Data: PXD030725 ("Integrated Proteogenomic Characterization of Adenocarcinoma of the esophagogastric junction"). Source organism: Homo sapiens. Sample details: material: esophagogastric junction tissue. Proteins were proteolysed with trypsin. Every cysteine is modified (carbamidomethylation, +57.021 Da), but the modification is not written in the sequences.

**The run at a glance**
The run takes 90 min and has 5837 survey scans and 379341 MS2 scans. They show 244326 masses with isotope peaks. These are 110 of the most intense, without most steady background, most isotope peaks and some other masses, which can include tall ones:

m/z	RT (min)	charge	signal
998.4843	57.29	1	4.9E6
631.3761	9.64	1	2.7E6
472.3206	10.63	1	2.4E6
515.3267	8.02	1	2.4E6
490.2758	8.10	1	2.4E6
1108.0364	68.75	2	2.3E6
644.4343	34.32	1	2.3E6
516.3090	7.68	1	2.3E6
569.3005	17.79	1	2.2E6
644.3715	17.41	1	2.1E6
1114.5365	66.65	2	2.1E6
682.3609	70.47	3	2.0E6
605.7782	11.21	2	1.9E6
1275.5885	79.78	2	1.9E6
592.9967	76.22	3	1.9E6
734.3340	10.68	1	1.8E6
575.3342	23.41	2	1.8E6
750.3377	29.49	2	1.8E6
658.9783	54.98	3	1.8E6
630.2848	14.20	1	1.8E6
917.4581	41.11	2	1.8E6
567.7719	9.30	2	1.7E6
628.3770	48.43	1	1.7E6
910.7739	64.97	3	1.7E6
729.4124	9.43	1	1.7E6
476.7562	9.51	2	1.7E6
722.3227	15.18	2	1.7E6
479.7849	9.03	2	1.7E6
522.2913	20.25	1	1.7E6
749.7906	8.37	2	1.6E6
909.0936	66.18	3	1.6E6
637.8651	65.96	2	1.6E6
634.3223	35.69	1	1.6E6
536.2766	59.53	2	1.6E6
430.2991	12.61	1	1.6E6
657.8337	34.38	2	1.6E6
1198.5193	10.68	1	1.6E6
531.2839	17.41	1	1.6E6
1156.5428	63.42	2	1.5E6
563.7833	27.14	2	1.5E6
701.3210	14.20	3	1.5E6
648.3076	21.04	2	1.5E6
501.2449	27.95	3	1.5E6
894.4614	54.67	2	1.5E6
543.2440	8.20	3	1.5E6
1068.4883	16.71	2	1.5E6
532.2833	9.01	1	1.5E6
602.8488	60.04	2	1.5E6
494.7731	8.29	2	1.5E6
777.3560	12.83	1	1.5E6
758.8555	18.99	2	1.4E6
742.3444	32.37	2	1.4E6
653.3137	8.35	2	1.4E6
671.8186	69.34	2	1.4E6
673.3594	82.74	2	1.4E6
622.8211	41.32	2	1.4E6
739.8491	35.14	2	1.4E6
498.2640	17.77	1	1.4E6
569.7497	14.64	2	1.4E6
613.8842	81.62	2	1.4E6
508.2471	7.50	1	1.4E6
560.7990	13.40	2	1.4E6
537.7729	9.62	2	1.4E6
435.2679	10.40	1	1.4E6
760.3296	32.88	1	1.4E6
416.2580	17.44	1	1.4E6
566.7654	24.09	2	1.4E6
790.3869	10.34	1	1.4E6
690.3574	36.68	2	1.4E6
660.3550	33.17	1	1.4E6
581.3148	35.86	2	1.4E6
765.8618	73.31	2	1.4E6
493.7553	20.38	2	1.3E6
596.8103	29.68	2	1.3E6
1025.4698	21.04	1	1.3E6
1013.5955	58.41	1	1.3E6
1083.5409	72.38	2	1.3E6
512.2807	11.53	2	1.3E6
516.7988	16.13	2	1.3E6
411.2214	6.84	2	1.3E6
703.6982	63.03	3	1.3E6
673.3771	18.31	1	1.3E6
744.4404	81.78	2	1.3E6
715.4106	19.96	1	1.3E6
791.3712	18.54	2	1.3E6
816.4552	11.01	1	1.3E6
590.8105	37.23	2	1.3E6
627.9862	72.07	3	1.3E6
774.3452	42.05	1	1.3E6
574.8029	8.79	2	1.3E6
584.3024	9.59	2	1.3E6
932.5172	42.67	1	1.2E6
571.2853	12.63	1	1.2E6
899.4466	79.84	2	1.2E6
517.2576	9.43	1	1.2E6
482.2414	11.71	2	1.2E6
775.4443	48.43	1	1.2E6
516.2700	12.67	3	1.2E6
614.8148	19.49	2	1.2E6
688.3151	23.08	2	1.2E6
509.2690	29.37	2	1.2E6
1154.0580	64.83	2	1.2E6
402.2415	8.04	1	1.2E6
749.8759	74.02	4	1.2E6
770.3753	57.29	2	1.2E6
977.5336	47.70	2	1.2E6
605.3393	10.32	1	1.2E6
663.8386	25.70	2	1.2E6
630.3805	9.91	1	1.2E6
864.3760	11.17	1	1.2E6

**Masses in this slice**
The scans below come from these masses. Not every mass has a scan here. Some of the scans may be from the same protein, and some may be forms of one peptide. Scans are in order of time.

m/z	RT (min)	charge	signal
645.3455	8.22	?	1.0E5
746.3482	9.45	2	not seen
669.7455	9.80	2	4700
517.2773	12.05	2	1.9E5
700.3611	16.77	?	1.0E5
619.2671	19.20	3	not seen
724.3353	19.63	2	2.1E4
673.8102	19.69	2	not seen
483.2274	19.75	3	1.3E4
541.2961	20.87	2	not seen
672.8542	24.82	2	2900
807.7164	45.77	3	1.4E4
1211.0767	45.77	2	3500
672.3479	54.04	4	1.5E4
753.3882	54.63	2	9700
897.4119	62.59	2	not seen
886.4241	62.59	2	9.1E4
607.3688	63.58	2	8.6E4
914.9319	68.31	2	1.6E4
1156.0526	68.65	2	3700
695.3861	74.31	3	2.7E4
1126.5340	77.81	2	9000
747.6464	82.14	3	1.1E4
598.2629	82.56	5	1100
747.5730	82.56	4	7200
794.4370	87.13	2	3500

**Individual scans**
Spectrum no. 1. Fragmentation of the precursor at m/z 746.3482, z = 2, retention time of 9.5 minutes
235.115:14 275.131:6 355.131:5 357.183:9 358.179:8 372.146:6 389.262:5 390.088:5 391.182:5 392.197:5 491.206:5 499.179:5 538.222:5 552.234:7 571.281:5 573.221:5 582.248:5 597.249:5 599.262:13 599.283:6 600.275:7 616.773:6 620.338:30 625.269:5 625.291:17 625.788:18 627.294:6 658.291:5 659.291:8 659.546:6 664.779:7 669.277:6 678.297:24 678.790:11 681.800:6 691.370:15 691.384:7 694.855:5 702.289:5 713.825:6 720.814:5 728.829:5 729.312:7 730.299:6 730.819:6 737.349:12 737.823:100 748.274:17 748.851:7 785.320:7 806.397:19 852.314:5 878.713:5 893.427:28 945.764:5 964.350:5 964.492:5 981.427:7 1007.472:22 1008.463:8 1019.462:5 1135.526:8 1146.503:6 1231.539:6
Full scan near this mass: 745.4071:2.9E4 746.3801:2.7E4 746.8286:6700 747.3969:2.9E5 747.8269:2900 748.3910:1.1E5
Fragment matches: y6+ 620.338; y7+ 691.370; y8+ 806.397; y9+ 893.427; y10+ 1007.472; y11+ 1135.526; y12++ 625.291; b3+ 357.183; b5+ 599.283; y12-NH3++ 616.773; b5-NH3+ 582.248; b6-NH3+ 669.277; a5+ 571.281; precursor-H2O++ 737.349; y12++ iso1 625.788
Likeliest peptide: IENQNSDAGSSTIR (very high)

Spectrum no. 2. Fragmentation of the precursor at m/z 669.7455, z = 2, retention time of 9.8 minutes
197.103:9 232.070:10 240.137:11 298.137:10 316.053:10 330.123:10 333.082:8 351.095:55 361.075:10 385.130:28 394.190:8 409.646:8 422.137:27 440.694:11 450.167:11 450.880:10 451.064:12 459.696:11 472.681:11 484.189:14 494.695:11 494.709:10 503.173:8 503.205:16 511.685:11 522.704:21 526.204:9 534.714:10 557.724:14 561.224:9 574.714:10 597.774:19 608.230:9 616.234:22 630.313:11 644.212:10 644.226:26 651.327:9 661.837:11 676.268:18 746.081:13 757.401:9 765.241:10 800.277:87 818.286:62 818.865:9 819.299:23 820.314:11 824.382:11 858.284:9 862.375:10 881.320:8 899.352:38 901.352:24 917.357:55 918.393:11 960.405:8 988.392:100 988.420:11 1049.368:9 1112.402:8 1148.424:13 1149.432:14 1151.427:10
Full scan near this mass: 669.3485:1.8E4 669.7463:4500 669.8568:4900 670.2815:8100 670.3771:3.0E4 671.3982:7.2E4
Fragment matches: y3+ 351.095; y4+ 422.137; y6+ 608.230; b3+ 385.130; b4+ 484.189; b5+ 644.226; b7+ 818.286; b7++ 409.646; b8+ 917.357; b9+ 988.392; b9++ 494.709; b10+ 1148.424; b10++ 574.714; y3-H2O+ 333.082; b7-H2O+ 800.277; b8-H2O+ 899.352; a2+ 197.103; b10+ iso1 1149.432
Likeliest peptide: SHCVCSSVACGD (very high)

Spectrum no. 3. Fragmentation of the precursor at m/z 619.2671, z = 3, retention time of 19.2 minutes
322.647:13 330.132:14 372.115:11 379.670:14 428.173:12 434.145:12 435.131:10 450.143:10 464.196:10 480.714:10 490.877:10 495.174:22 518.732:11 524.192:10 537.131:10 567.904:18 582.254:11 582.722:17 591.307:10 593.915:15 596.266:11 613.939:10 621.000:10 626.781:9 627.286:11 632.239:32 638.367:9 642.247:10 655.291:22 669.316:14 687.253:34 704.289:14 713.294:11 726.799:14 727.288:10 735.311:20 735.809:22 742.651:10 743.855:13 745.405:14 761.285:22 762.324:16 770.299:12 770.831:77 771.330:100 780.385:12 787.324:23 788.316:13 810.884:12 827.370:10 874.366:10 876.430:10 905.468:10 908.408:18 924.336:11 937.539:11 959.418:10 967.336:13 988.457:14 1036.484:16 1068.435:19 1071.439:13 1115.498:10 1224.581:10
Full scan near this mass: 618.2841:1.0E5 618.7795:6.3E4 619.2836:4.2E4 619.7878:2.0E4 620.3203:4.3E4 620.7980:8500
Fragment matches: y3+ 495.174; y4+ 632.239; y5+ 761.285; y6+ 874.366; y8+ 1115.498; y9++ 626.781; y10++ 655.291; y11++ 735.311; y12++ 770.831; y13++ 827.370; b11+ 1224.581; y11-NH3++ 726.799; y12-NH3++ 762.324; y9++ iso1 627.286; y11++ iso1 735.809; y12++ iso1 771.330
Likeliest peptide: DSIACGHQLIEHCCR (very high)
Another precursor seems to contribute: HPECYVCTDCGTNLK (3+, m/z 618.59): b4+ 524.192; b5+ 687.253; y8+ 908.408; y9+ 1068.435

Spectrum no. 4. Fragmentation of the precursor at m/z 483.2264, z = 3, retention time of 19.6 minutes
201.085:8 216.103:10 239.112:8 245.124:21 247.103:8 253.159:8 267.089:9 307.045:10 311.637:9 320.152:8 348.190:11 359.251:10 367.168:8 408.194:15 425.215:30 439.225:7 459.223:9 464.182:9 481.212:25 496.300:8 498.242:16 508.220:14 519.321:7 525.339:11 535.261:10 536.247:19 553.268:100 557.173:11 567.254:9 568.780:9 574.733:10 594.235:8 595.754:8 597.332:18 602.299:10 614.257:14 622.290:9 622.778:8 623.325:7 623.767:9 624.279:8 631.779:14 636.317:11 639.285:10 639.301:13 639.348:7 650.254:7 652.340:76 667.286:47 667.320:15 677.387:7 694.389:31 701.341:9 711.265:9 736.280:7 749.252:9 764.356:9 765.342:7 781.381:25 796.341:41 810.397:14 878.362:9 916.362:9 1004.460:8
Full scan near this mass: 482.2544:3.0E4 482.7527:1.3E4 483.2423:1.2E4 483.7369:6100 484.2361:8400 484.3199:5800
Fragment matches: y3+ 425.215; y4+ 553.268; y5+ 652.340; y6+ 781.381; b2+ 239.112; b3+ 367.168; b4+ 481.212; b5+ 667.286; b6+ 796.341; y2-NH3+ 245.124; y3-NH3+ 408.194; y4-H2O+ 535.261; y4-NH3+ 536.247; y6-NH3+ 764.356; b4-NH3+ 464.182; b5-NH3+ 650.254; b7-NH3+ 878.362
Likeliest peptide: THQNWEVQYSR (very high)

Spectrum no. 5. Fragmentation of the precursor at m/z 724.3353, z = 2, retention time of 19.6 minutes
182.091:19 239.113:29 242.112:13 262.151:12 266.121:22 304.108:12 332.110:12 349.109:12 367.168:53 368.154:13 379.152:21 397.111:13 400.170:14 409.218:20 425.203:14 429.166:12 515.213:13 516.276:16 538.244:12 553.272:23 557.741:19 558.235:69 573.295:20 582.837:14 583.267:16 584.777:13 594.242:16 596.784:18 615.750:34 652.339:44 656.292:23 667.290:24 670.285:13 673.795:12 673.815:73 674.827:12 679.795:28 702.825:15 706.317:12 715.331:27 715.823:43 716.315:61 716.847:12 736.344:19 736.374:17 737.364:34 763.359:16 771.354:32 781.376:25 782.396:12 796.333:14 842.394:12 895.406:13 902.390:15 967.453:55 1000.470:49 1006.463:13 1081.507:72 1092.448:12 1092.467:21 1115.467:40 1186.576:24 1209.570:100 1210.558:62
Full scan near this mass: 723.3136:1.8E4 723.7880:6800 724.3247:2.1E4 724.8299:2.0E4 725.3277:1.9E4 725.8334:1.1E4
The same neutral mass as scan 4, in a different charge state and at about the same time. Recurring here: that scan's b2+, b3+, b5+, b6+, y4+, y5+ and y6+.
Fragment matches: y2+ 262.151; y4+ 553.272; y5+ 652.339; y6+ 781.376; y7+ 967.453; y8+ 1081.507; y9+ 1209.570; y10++ 673.815; b2+ 239.113; b3+ 367.168; b5+ 667.290; b6+ 796.333; b7+ 895.406; y6-H2O+ 763.359; precursor-H2O++ 715.331; precursor-NH3++ 715.823
Likeliest peptide: THQNWEVQYSR (very high)

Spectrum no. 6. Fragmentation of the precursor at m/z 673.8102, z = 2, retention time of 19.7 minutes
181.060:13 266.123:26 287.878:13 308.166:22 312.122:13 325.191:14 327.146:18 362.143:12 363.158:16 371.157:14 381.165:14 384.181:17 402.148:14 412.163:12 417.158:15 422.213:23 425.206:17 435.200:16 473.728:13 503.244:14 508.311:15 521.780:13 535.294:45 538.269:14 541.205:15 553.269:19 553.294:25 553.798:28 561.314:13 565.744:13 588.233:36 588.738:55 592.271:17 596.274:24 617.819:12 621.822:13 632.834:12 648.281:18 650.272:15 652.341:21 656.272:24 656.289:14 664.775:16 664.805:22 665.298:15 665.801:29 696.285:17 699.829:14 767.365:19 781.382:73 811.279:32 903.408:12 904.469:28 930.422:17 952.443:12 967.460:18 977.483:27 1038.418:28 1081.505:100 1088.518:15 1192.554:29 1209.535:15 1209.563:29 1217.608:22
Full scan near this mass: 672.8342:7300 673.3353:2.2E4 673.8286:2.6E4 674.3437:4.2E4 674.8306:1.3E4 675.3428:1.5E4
Against scan 5, this peptide measures about 101.05 Da lighter. Shared peaks include that scan's y4+, y5+, y6+, y7+, y8+ and y9+. Shifted by that mass: that scan's b3+ to 266.123 (b2+ here).
Fragment matches: y4+ 553.269; y5+ 652.341; y6+ 781.382; y7+ 967.460; y8+ 1081.505; y9+ 1209.563; b2+ 266.123; y9-H2O++ 596.274; precursor-H2O++ 664.805; precursor-NH3++ 665.298
Likeliest peptide: HQNWEVQYSR (very high)

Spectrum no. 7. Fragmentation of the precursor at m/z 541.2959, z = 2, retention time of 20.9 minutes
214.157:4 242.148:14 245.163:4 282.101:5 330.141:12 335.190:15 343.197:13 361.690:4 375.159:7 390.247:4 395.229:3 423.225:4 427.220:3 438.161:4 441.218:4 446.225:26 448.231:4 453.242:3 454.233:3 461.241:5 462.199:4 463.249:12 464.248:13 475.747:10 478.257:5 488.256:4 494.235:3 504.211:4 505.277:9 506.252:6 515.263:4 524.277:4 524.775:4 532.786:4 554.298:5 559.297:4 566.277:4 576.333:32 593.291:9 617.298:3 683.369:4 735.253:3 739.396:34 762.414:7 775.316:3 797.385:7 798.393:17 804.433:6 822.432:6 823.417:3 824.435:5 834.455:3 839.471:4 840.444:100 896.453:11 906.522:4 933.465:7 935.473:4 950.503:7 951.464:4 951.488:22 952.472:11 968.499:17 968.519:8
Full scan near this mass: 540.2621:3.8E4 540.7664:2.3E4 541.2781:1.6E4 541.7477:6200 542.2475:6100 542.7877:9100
Fragment matches: y3+ 335.190; y4+ 463.249; y5+ 576.333; y6+ 739.396; y7+ 840.444; y8+ 968.499; b2+ 242.148; b3+ 343.197; b4+ 506.252; b8+ 935.473; y4-NH3+ 446.225; y5-NH3+ 559.297; y6-NH3++ 361.690; y7-H2O+ 822.432; y7-NH3+ 823.417; y8-H2O+ 950.503; y8-NH3+ 951.464; y8-H2O++ 475.747; b4-H2O+ 488.256; a2+ 214.157; precursor-NH3++ 532.786
Likeliest peptide: IQTYLQSTK (very high)

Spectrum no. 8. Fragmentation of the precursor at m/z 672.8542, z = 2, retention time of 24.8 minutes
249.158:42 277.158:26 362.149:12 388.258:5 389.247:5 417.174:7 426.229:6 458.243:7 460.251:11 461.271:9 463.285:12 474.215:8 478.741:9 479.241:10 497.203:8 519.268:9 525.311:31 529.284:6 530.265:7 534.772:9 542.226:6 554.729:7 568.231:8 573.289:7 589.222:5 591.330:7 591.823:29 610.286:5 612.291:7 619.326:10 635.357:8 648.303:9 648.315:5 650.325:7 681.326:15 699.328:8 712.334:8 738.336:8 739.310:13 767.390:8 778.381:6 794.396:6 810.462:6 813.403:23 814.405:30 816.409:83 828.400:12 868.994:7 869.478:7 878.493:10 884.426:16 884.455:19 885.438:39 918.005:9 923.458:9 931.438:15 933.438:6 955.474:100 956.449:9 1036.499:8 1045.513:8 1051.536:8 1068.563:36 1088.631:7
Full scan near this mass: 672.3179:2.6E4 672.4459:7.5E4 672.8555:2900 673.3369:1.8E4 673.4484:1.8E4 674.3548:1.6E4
Fragment matches: y3+ 388.258; y4+ 525.311; y6+ 813.403; y7+ 884.455; y8+ 955.474; y9+ 1068.563; y10++ 591.330; b2+ 277.158; b4+ 461.271; b8++ 479.241; y9-NH3+ 1051.536; a2+ 249.158
Likeliest peptide: YLIAACQHLQK (very high)

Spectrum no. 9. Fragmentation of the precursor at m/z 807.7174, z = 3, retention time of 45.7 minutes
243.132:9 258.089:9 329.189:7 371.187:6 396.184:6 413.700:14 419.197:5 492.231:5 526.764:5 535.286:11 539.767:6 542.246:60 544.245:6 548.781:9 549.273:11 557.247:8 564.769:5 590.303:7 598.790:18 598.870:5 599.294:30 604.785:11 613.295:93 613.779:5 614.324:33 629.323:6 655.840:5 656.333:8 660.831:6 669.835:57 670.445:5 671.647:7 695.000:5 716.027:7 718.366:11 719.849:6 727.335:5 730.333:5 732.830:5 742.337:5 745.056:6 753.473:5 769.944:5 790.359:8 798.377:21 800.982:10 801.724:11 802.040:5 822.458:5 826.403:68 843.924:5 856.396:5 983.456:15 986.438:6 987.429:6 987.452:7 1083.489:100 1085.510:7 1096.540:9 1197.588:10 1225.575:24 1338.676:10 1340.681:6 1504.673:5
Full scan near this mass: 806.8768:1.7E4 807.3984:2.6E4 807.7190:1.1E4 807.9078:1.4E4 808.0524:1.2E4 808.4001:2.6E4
Fragment matches: y3+ 329.189; y6+ 614.324; y8+ 826.403; y8++ 413.700; y9+ 986.438; y10+ 1083.489; y10++ 542.246; y11++ 598.790; y13++ 719.849; b6+ 727.335; b8+ 983.456; b8++ 492.231; b9+ 1096.540; b9++ 548.781; b10+ 1225.575; b10++ 613.295; b11+ 1338.676; b11++ 669.835; b12++ 718.366; b13++ 798.377; b7-H2O++ 419.197; b9-H2O++ 539.767; b10-NH3++ 604.785; b11-H2O++ 660.831; b17-H2O++ 987.452; a10+ 1197.588; precursor-H2O+++ 801.724; precursor-NH3+++ 802.040; internal LE 243.132; internal PC 258.089
Likeliest peptide: PLHSYEQQLELPCPDPSTPGR (high)

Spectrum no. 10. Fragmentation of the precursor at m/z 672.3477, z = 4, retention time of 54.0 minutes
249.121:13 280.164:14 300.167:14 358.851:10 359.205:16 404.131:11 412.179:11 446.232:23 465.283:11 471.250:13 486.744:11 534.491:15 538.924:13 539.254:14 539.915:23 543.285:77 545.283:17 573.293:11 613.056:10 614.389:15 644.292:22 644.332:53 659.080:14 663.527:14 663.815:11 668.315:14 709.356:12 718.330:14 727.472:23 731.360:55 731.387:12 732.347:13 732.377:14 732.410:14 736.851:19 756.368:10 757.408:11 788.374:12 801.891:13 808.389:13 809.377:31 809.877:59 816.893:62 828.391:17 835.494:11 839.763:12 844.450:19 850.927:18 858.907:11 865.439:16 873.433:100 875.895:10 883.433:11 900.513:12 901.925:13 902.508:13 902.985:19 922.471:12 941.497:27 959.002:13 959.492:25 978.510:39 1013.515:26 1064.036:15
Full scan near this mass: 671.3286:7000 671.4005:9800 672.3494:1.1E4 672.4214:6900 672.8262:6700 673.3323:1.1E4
Fragment matches: y3+ 359.205; y4+ 446.232; y5+ 543.285; y6+ 644.332; y7+ 731.360; y8+ 844.450; y9+ 941.497; y9++ 471.250; b15++ 816.893; b16++ 873.433; b18++ 978.510; b15-NH3++ 808.389; b19-NH3++ 1013.515; b20-NH3++ 1064.036
Likeliest peptide: LGTLAQLHASHCLDDLPLSTPSSPR (high)

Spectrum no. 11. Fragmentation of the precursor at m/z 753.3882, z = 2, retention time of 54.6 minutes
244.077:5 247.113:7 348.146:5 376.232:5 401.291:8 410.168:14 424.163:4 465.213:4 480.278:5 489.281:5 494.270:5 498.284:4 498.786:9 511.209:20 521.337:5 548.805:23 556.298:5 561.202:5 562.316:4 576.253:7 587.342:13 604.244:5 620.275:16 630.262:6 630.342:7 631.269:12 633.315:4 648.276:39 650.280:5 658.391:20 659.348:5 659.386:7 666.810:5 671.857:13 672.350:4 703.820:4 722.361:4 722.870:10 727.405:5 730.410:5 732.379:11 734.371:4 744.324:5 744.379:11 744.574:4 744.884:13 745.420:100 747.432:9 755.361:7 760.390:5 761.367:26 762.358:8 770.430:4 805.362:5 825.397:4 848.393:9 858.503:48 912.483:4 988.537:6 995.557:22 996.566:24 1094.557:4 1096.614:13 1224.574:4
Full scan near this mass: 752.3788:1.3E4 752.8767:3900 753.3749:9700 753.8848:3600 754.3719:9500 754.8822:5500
Fragment matches: y3+ 401.291; y5+ 587.342; y6+ 658.391; y7+ 745.420; y8+ 858.503; y9+ 995.557; y9++ 498.284; y10+ 1096.614; y10++ 548.805; y11++ 630.342; b3+ 410.168; b4+ 511.209; b5+ 648.276; b6+ 761.367; b7+ 848.393; y7-H2O+ 727.405; y9-H2O++ 489.281; b5-H2O+ 630.262; precursor-H2O++ 744.379; precursor-NH3++ 744.884; y9+ iso1 996.566
Likeliest peptide: (+26)-YGYTHLSAGELLR (moderate)

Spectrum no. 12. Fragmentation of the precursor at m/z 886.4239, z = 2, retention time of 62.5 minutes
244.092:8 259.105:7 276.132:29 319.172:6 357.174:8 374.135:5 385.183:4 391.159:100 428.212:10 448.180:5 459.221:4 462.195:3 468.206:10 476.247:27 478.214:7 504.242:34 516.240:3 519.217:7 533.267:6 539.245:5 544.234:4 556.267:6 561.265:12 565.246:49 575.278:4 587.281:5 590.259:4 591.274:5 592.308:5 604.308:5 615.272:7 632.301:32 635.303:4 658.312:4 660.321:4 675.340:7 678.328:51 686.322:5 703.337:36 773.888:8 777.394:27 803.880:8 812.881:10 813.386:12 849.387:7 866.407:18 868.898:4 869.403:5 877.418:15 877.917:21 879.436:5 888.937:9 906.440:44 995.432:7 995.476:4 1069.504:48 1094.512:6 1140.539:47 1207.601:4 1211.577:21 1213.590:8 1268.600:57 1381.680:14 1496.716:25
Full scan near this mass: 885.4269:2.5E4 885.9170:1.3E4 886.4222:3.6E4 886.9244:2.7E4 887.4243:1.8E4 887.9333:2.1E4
Fragment matches: y4+ 478.214; y5+ 565.246; y6+ 678.328; y7+ 777.394; y8+ 906.440; y9+ 1069.504; y10+ 1140.539; y11+ 1211.577; y12+ 1268.600; y13+ 1381.680; y15++ 812.881; b2+ 276.132; b3+ 391.159; b4+ 504.242; b5+ 561.265; b6+ 632.301; b7+ 703.337; b8+ 866.407; b9+ 995.432; b10+ 1094.512; b11+ 1207.601; y6-H2O+ 660.321; y15-H2O++ 803.880; b2-NH3+ 259.105; b3-NH3+ 374.135; b5-NH3+ 544.234; b6-NH3+ 615.272; b7-NH3+ 686.322; b8-NH3+ 849.387; a4+ 476.247; a5+ 533.267; a6+ 604.308; a7+ 675.340; precursor-H2O++ 877.418; precursor-NH3++ 877.917; internal QD 244.092; internal QDL 357.174; y15++ iso1 813.386
Likeliest peptide: FQDLGAAYEVLSDSEK (very high)

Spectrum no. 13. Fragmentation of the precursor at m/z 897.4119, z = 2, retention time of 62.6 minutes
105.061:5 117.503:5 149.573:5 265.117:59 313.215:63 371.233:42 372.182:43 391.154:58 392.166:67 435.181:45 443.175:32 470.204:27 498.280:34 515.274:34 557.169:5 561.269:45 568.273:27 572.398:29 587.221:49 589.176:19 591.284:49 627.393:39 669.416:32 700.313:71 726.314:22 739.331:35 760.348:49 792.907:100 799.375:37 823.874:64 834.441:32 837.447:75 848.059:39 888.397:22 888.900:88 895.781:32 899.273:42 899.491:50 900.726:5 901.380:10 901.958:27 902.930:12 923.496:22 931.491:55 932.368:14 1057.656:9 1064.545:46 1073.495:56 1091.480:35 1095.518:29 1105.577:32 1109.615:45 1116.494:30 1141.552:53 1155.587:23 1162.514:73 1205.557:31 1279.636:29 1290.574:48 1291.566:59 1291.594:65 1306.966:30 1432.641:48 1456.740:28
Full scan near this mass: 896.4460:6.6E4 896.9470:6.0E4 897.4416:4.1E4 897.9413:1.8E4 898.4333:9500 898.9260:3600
Against scan 12, the neutral mass is about 21.98 Da heavier. Recurring here: scan 12's b3+ and b5+. Moved by the same mass: scan 12's y5+ to 587.221, y6+ to 700.313, y7+ to 799.375, y9+ to 1091.480, y10+ to 1162.514.
Fragment matches: y5+ 587.221; y6+ 700.313; y7+ 799.375; y9+ 1091.480; y10+ 1162.514; y12+ 1290.574; y15++ 823.874; b3+ 391.154; b5+ 561.269; precursor-H2O++ 888.397; precursor-NH3++ 888.900
Likeliest peptide: FQDLGAAYEVLSDSEK and a sodium ion in place of a proton (+21.982 Da), position not fixed by the fragments (high)

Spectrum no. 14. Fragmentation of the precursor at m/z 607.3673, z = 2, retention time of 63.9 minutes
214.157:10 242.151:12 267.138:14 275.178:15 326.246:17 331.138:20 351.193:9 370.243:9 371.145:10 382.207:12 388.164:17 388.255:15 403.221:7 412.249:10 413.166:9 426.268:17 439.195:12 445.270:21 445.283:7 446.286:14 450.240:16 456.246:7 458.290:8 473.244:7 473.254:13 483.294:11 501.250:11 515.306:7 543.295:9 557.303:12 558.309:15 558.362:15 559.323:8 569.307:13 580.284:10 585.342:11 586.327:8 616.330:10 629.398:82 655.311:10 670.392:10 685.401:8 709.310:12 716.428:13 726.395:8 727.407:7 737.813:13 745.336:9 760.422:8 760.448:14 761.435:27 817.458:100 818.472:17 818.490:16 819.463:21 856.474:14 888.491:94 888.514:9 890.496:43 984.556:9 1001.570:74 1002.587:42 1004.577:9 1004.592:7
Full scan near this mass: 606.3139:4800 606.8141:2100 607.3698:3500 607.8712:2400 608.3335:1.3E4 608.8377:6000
Fragment matches: y3+ 388.255; y4+ 445.283; y5+ 558.362; y6+ 629.398; y7+ 760.448; y8+ 817.458; y9+ 888.491; y10+ 1001.570; b3+ 326.246; b6+ 585.342; y3-H2O+ 370.243; y10-NH3+ 984.556; internal LAG 242.151
Likeliest peptide: VLLAGMALGIQK (very high)

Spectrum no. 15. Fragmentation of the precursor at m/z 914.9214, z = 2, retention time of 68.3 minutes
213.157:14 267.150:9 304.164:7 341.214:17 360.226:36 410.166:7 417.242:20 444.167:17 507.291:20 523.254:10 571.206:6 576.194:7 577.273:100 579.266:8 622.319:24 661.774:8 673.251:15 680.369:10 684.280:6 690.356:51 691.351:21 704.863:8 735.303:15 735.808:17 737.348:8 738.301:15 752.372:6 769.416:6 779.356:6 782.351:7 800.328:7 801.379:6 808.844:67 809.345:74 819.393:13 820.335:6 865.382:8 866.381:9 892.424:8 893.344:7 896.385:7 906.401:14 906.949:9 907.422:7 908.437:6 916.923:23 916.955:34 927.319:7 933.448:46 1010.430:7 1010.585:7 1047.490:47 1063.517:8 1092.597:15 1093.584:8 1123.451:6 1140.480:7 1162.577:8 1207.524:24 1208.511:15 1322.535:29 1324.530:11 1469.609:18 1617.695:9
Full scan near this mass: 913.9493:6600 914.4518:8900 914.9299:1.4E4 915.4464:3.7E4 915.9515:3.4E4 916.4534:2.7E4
Fragment matches: y2+ 304.164; y3+ 417.242; y4+ 577.273; y5+ 690.356; y6+ 819.393; y7+ 933.448; y8+ 1047.490; y9+ 1207.524; y10+ 1322.535; y10++ 661.774; y11+ 1469.609; y11++ 735.303; y12++ 808.844; y13++ 865.382; b2+ 213.157; b3+ 360.226; b4+ 507.291; b5+ 622.319; b6+ 782.351; b7+ 896.385; b8+ 1010.430; y6-H2O+ 801.379; y12-NH3++ 800.328; precursor-NH3++ 906.401; internal FFD 410.166; internal LFFD 523.254; y11++ iso1 735.808; y12++ iso1 809.345
Likeliest peptide: VLFFDCNNEICIER (very high)

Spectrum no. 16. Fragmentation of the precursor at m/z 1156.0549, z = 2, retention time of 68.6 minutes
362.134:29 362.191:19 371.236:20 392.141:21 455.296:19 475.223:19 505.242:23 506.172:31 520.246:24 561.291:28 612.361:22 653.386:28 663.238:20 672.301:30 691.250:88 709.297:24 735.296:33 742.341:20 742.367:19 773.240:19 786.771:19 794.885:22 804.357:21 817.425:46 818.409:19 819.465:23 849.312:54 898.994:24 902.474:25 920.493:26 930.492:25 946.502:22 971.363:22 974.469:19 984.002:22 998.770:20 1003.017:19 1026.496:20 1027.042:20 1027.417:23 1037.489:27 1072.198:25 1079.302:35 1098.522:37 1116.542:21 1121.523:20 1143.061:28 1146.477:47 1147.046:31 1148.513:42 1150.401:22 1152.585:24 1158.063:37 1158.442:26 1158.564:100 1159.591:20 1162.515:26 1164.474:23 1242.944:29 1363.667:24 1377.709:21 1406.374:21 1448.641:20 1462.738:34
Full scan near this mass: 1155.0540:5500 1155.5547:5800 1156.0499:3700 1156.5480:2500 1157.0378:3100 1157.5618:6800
Fragment matches: y7+ 817.425; y8+ 930.492; y13+ 1462.738; b6+ 691.250; b8+ 849.312; y18-NH3++ 974.469; precursor-H2O++ 1147.046
Likeliest peptide: CEGACISAASFNIITQQVDAR (low)

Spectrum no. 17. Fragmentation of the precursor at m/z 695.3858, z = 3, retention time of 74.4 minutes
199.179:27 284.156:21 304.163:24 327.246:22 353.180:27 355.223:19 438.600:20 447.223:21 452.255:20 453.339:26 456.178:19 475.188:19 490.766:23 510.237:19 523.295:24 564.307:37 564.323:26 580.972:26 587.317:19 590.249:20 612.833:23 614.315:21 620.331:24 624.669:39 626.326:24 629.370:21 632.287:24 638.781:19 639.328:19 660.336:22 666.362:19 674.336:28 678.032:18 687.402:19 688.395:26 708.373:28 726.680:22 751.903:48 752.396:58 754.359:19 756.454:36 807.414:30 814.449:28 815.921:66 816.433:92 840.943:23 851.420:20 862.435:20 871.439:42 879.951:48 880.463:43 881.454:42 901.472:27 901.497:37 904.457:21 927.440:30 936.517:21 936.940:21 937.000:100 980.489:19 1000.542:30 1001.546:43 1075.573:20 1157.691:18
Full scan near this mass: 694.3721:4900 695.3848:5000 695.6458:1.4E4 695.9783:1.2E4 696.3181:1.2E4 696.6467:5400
Fragment matches: y2+ 304.163; y4+ 564.307; y6+ 814.449; y7+ 901.497; y8+ 1000.542; y12++ 708.373; y13++ 751.903; y14++ 815.921; y15++ 879.951; y16++ 936.517; y10-NH3++ 612.833; y14-NH3++ 807.414; y15-NH3++ 871.439; b14-NH3++ 752.396
Likeliest peptide: VLLQQSSSQLVSHLLFER (very high)

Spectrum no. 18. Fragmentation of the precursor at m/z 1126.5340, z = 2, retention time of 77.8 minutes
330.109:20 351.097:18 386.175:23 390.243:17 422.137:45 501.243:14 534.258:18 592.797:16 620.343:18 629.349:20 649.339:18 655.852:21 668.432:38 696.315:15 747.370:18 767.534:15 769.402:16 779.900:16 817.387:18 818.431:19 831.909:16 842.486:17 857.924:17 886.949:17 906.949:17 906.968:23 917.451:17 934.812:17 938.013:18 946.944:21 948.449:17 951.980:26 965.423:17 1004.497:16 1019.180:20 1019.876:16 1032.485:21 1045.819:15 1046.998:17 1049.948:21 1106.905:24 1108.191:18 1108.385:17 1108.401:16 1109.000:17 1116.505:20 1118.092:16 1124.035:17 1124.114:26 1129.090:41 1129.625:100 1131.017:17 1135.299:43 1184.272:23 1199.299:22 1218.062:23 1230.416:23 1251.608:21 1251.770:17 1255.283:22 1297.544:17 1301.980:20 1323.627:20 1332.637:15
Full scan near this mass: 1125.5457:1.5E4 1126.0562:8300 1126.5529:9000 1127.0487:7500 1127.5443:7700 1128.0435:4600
Fragment matches: y3+ 351.097; y4+ 422.137; b6+ 668.432; b15-NH3++ 857.924; b16-H2O++ 906.968
Likeliest peptide: LVLTLQVFSHCVCSSVACGD (low)

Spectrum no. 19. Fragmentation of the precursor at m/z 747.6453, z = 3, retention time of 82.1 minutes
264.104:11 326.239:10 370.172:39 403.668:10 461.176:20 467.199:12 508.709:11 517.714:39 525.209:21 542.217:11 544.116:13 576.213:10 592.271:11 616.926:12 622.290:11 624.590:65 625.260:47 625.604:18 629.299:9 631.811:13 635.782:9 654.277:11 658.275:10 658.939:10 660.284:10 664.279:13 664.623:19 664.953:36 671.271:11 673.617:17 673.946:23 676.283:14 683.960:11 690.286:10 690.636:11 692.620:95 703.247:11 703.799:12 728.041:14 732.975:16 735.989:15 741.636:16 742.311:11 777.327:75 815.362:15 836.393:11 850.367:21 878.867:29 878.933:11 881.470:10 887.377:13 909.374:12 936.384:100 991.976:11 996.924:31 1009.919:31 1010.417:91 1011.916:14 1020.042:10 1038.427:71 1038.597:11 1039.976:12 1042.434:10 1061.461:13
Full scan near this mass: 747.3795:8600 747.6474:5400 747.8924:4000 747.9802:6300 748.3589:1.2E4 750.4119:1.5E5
Fragment matches: y3+ 370.172; y5+ 542.217; y14++ 815.362; b5+ 525.209; b8++ 403.668; b9++ 461.176; b10++ 517.714; b15++ 850.367; b16++ 878.867; b17++ 936.384; b18++ 1009.919; b19++ 1038.427; y4-H2O+ 467.199; y6-H2O+ 671.271; y9-H2O+ 1042.434; b10-H2O++ 508.709; precursor-H2O+++ 741.636
Likeliest peptide: DGHQSSHGDIFSHFFGDFGF (very high)

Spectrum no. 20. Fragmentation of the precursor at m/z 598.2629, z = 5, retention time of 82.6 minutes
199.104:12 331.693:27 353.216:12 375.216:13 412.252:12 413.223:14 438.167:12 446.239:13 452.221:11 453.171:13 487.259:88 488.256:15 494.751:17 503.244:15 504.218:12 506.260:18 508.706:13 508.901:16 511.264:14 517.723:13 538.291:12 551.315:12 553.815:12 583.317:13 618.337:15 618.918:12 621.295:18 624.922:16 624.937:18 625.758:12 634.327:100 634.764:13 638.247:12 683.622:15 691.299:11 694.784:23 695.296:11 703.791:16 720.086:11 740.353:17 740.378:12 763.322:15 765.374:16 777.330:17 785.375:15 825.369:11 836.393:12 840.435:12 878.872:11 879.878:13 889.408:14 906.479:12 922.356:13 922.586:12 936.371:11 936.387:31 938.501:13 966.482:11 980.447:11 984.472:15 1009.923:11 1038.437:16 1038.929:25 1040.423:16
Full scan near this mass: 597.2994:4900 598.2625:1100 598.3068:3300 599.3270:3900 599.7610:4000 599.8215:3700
Compared with scan 19, the neutral mass is about 746.36 Da heavier. Recurring here: that scan's b10++, b16++, b17++, b18++ and b19++.
Fragment matches: y5+ 487.259; y6+ 634.327; y7+ 765.374; b4+ 438.167; b10++ 517.723; b12++ 634.764; b16++ 878.872; b17++ 936.387; b18++ 1009.923; b19++ 1038.437; b10-H2O++ 508.706; b12-H2O++ 625.758; b13-NH3++ 694.784; b19++ iso1 1038.929
Likeliest peptide: DGHQSSHGDIFSHFFGDFGFMFGGTPR (high)

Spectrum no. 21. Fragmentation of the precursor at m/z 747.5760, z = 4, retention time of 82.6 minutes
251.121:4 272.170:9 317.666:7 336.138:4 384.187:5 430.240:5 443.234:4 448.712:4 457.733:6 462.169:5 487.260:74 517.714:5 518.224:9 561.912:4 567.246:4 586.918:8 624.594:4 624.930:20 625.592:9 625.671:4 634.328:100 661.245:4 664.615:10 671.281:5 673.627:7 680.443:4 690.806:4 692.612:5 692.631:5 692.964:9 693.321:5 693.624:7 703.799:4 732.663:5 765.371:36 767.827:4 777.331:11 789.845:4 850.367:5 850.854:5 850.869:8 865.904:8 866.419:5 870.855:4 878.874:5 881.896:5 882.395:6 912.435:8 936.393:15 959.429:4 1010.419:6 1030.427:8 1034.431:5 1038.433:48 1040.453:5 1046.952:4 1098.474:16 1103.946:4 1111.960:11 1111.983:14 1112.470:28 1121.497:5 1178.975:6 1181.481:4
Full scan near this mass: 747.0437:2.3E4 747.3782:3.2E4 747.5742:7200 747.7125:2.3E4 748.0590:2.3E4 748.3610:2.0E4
Same neutral mass as scan 20, at another charge and at about the same time. Recurring here: scan 20's b10++, b16++, b17++, b19++, y5+, y6+ and y7+.
Fragment matches: y2+ 272.170; y4+ 430.240; y5+ 487.260; y6+ 634.328; y6++ 317.666; y7+ 765.371; y8+ 912.435; b10+ 1034.431; b10++ 517.714; b11+ 1181.481; b14+++ 518.224; b15++ 850.367; b15+++ 567.246; b16++ 878.874; b17++ 936.393; b17+++ 624.594; b18+++ 673.627; b19++ 1038.433; b19+++ 692.631; b20++ 1111.960; b14-H2O++ 767.827; internal GFM 336.138; b19+++ iso1 692.964; b15++ iso1 850.869; b20++ iso1 1112.470
Likeliest peptide: DGHQSSHGDIFSHFFGDFGFMFGGTPR (very high)

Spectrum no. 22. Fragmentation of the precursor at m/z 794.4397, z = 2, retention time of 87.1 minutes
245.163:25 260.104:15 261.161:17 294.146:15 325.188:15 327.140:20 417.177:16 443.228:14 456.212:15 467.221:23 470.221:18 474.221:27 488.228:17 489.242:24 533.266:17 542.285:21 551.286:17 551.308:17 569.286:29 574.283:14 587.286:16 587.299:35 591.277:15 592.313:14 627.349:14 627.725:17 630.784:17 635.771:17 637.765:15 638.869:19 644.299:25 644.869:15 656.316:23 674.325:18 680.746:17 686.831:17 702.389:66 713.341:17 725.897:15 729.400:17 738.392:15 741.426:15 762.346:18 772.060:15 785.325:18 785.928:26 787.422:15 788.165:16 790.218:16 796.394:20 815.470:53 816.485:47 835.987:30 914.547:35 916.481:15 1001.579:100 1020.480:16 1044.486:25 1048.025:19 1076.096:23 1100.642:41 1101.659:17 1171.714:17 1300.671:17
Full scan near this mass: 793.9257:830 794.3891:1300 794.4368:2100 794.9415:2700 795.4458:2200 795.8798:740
Fragment matches: y5+ 702.389; y6+ 815.470; y7+ 914.547; y8+ 1001.579; y9+ 1100.642; b5+ 488.228; b6+ 587.299; b7+ 674.325; b12+ 1300.671; b5-H2O+ 470.221; b6-H2O+ 569.286; b7-H2O+ 656.316; precursor-NH3++ 785.928
Likeliest peptide: LSSEAVSVLWDLLR (high)

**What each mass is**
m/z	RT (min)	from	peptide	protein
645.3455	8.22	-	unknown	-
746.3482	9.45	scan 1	IENQNSDAGSSTIR	ZFYVE26
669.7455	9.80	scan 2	SHCVCSSVACGD	MUC6
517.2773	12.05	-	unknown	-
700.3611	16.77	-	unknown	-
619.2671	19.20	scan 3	DSIACGHQLIEHCCR	ZFYVE26
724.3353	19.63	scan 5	THQNWEVQYSR	YIF1A
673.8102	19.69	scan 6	HQNWEVQYSR	YIF1A
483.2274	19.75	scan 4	THQNWEVQYSR	YIF1A
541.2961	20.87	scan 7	IQTYLQSTK	CMPK1
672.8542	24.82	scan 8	YLIAACQHLQK	ZFYVE26
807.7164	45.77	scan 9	PLHSYEQQLELPCPDPSTPGR	MUC6
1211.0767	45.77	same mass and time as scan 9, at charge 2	PLHSYEQQLELPCPDPSTPGR	MUC6
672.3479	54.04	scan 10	LGTLAQLHASHCLDDLPLSTPSSPR	ZFYVE26
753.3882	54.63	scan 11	(+26)-YGYTHLSAGELLR (uncertain)	CMPK1, if the peptide is right
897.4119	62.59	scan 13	FQDLGAAYEVLSDSEK, carrying a sodium ion in place of a proton (+21.982 Da) at an undetermined site	DNAJB11
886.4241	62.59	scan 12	FQDLGAAYEVLSDSEK	DNAJB11
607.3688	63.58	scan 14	VLLAGMALGIQK	YIF1A
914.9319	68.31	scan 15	VLFFDCNNEICIER	CMPK1
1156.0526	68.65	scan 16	CEGACISAASFNIITQQVDAR (uncertain)	MUC6, if the peptide is right
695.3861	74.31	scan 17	VLLQQSSSQLVSHLLFER	ZFYVE26
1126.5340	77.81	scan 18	LVLTLQVFSHCVCSSVACGD (uncertain)	MUC6, if the peptide is right
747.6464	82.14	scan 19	DGHQSSHGDIFSHFFGDFGF	DNAJB11
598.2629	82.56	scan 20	DGHQSSHGDIFSHFFGDFGFMFGGTPR	DNAJB11
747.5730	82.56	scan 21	DGHQSSHGDIFSHFFGDFGFMFGGTPR	DNAJB11
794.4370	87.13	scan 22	LSSEAVSVLWDLLR	ZFYVE26

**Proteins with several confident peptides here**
- Scans 1, 3, 8, 10, 17 and 22: 6 peptides of Zinc finger FYVE domain-containing protein 26 (ZFYVE26, Q68DK2). These scans cover residues 149-162, 887-900, 1186-1203, 1253-1277, 1946-1960 and 2237-2247 of its 2539 residues.
- Scans 2 and 9: 2 peptides of Mucin-6 (MUC6, Q6W4X9). These scans cover residues 2398-2418 and 2428-2439 of its 2439 residues. Scans 16 and 18 may belong here too.
- Scans 4, 5, 6 and 14: 3 peptides of Protein YIF1A (YIF1A, O95070). These scans cover residues 114-124 and 150-161 of its 293 residues.
- Scans 7 and 15: 2 peptides of UMP-CMP kinase (CMPK1, P30085). These scans cover residues 117-130 and 152-160 of its 196 residues. Scan 11 may belong here too.
- Scans 12, 13, 19, 20 and 21: 3 peptides of DnaJ homolog subfamily B member 11 (DNAJB11, Q9UBS4). These scans cover residues 67-82 and 96-122 of its 358 residues.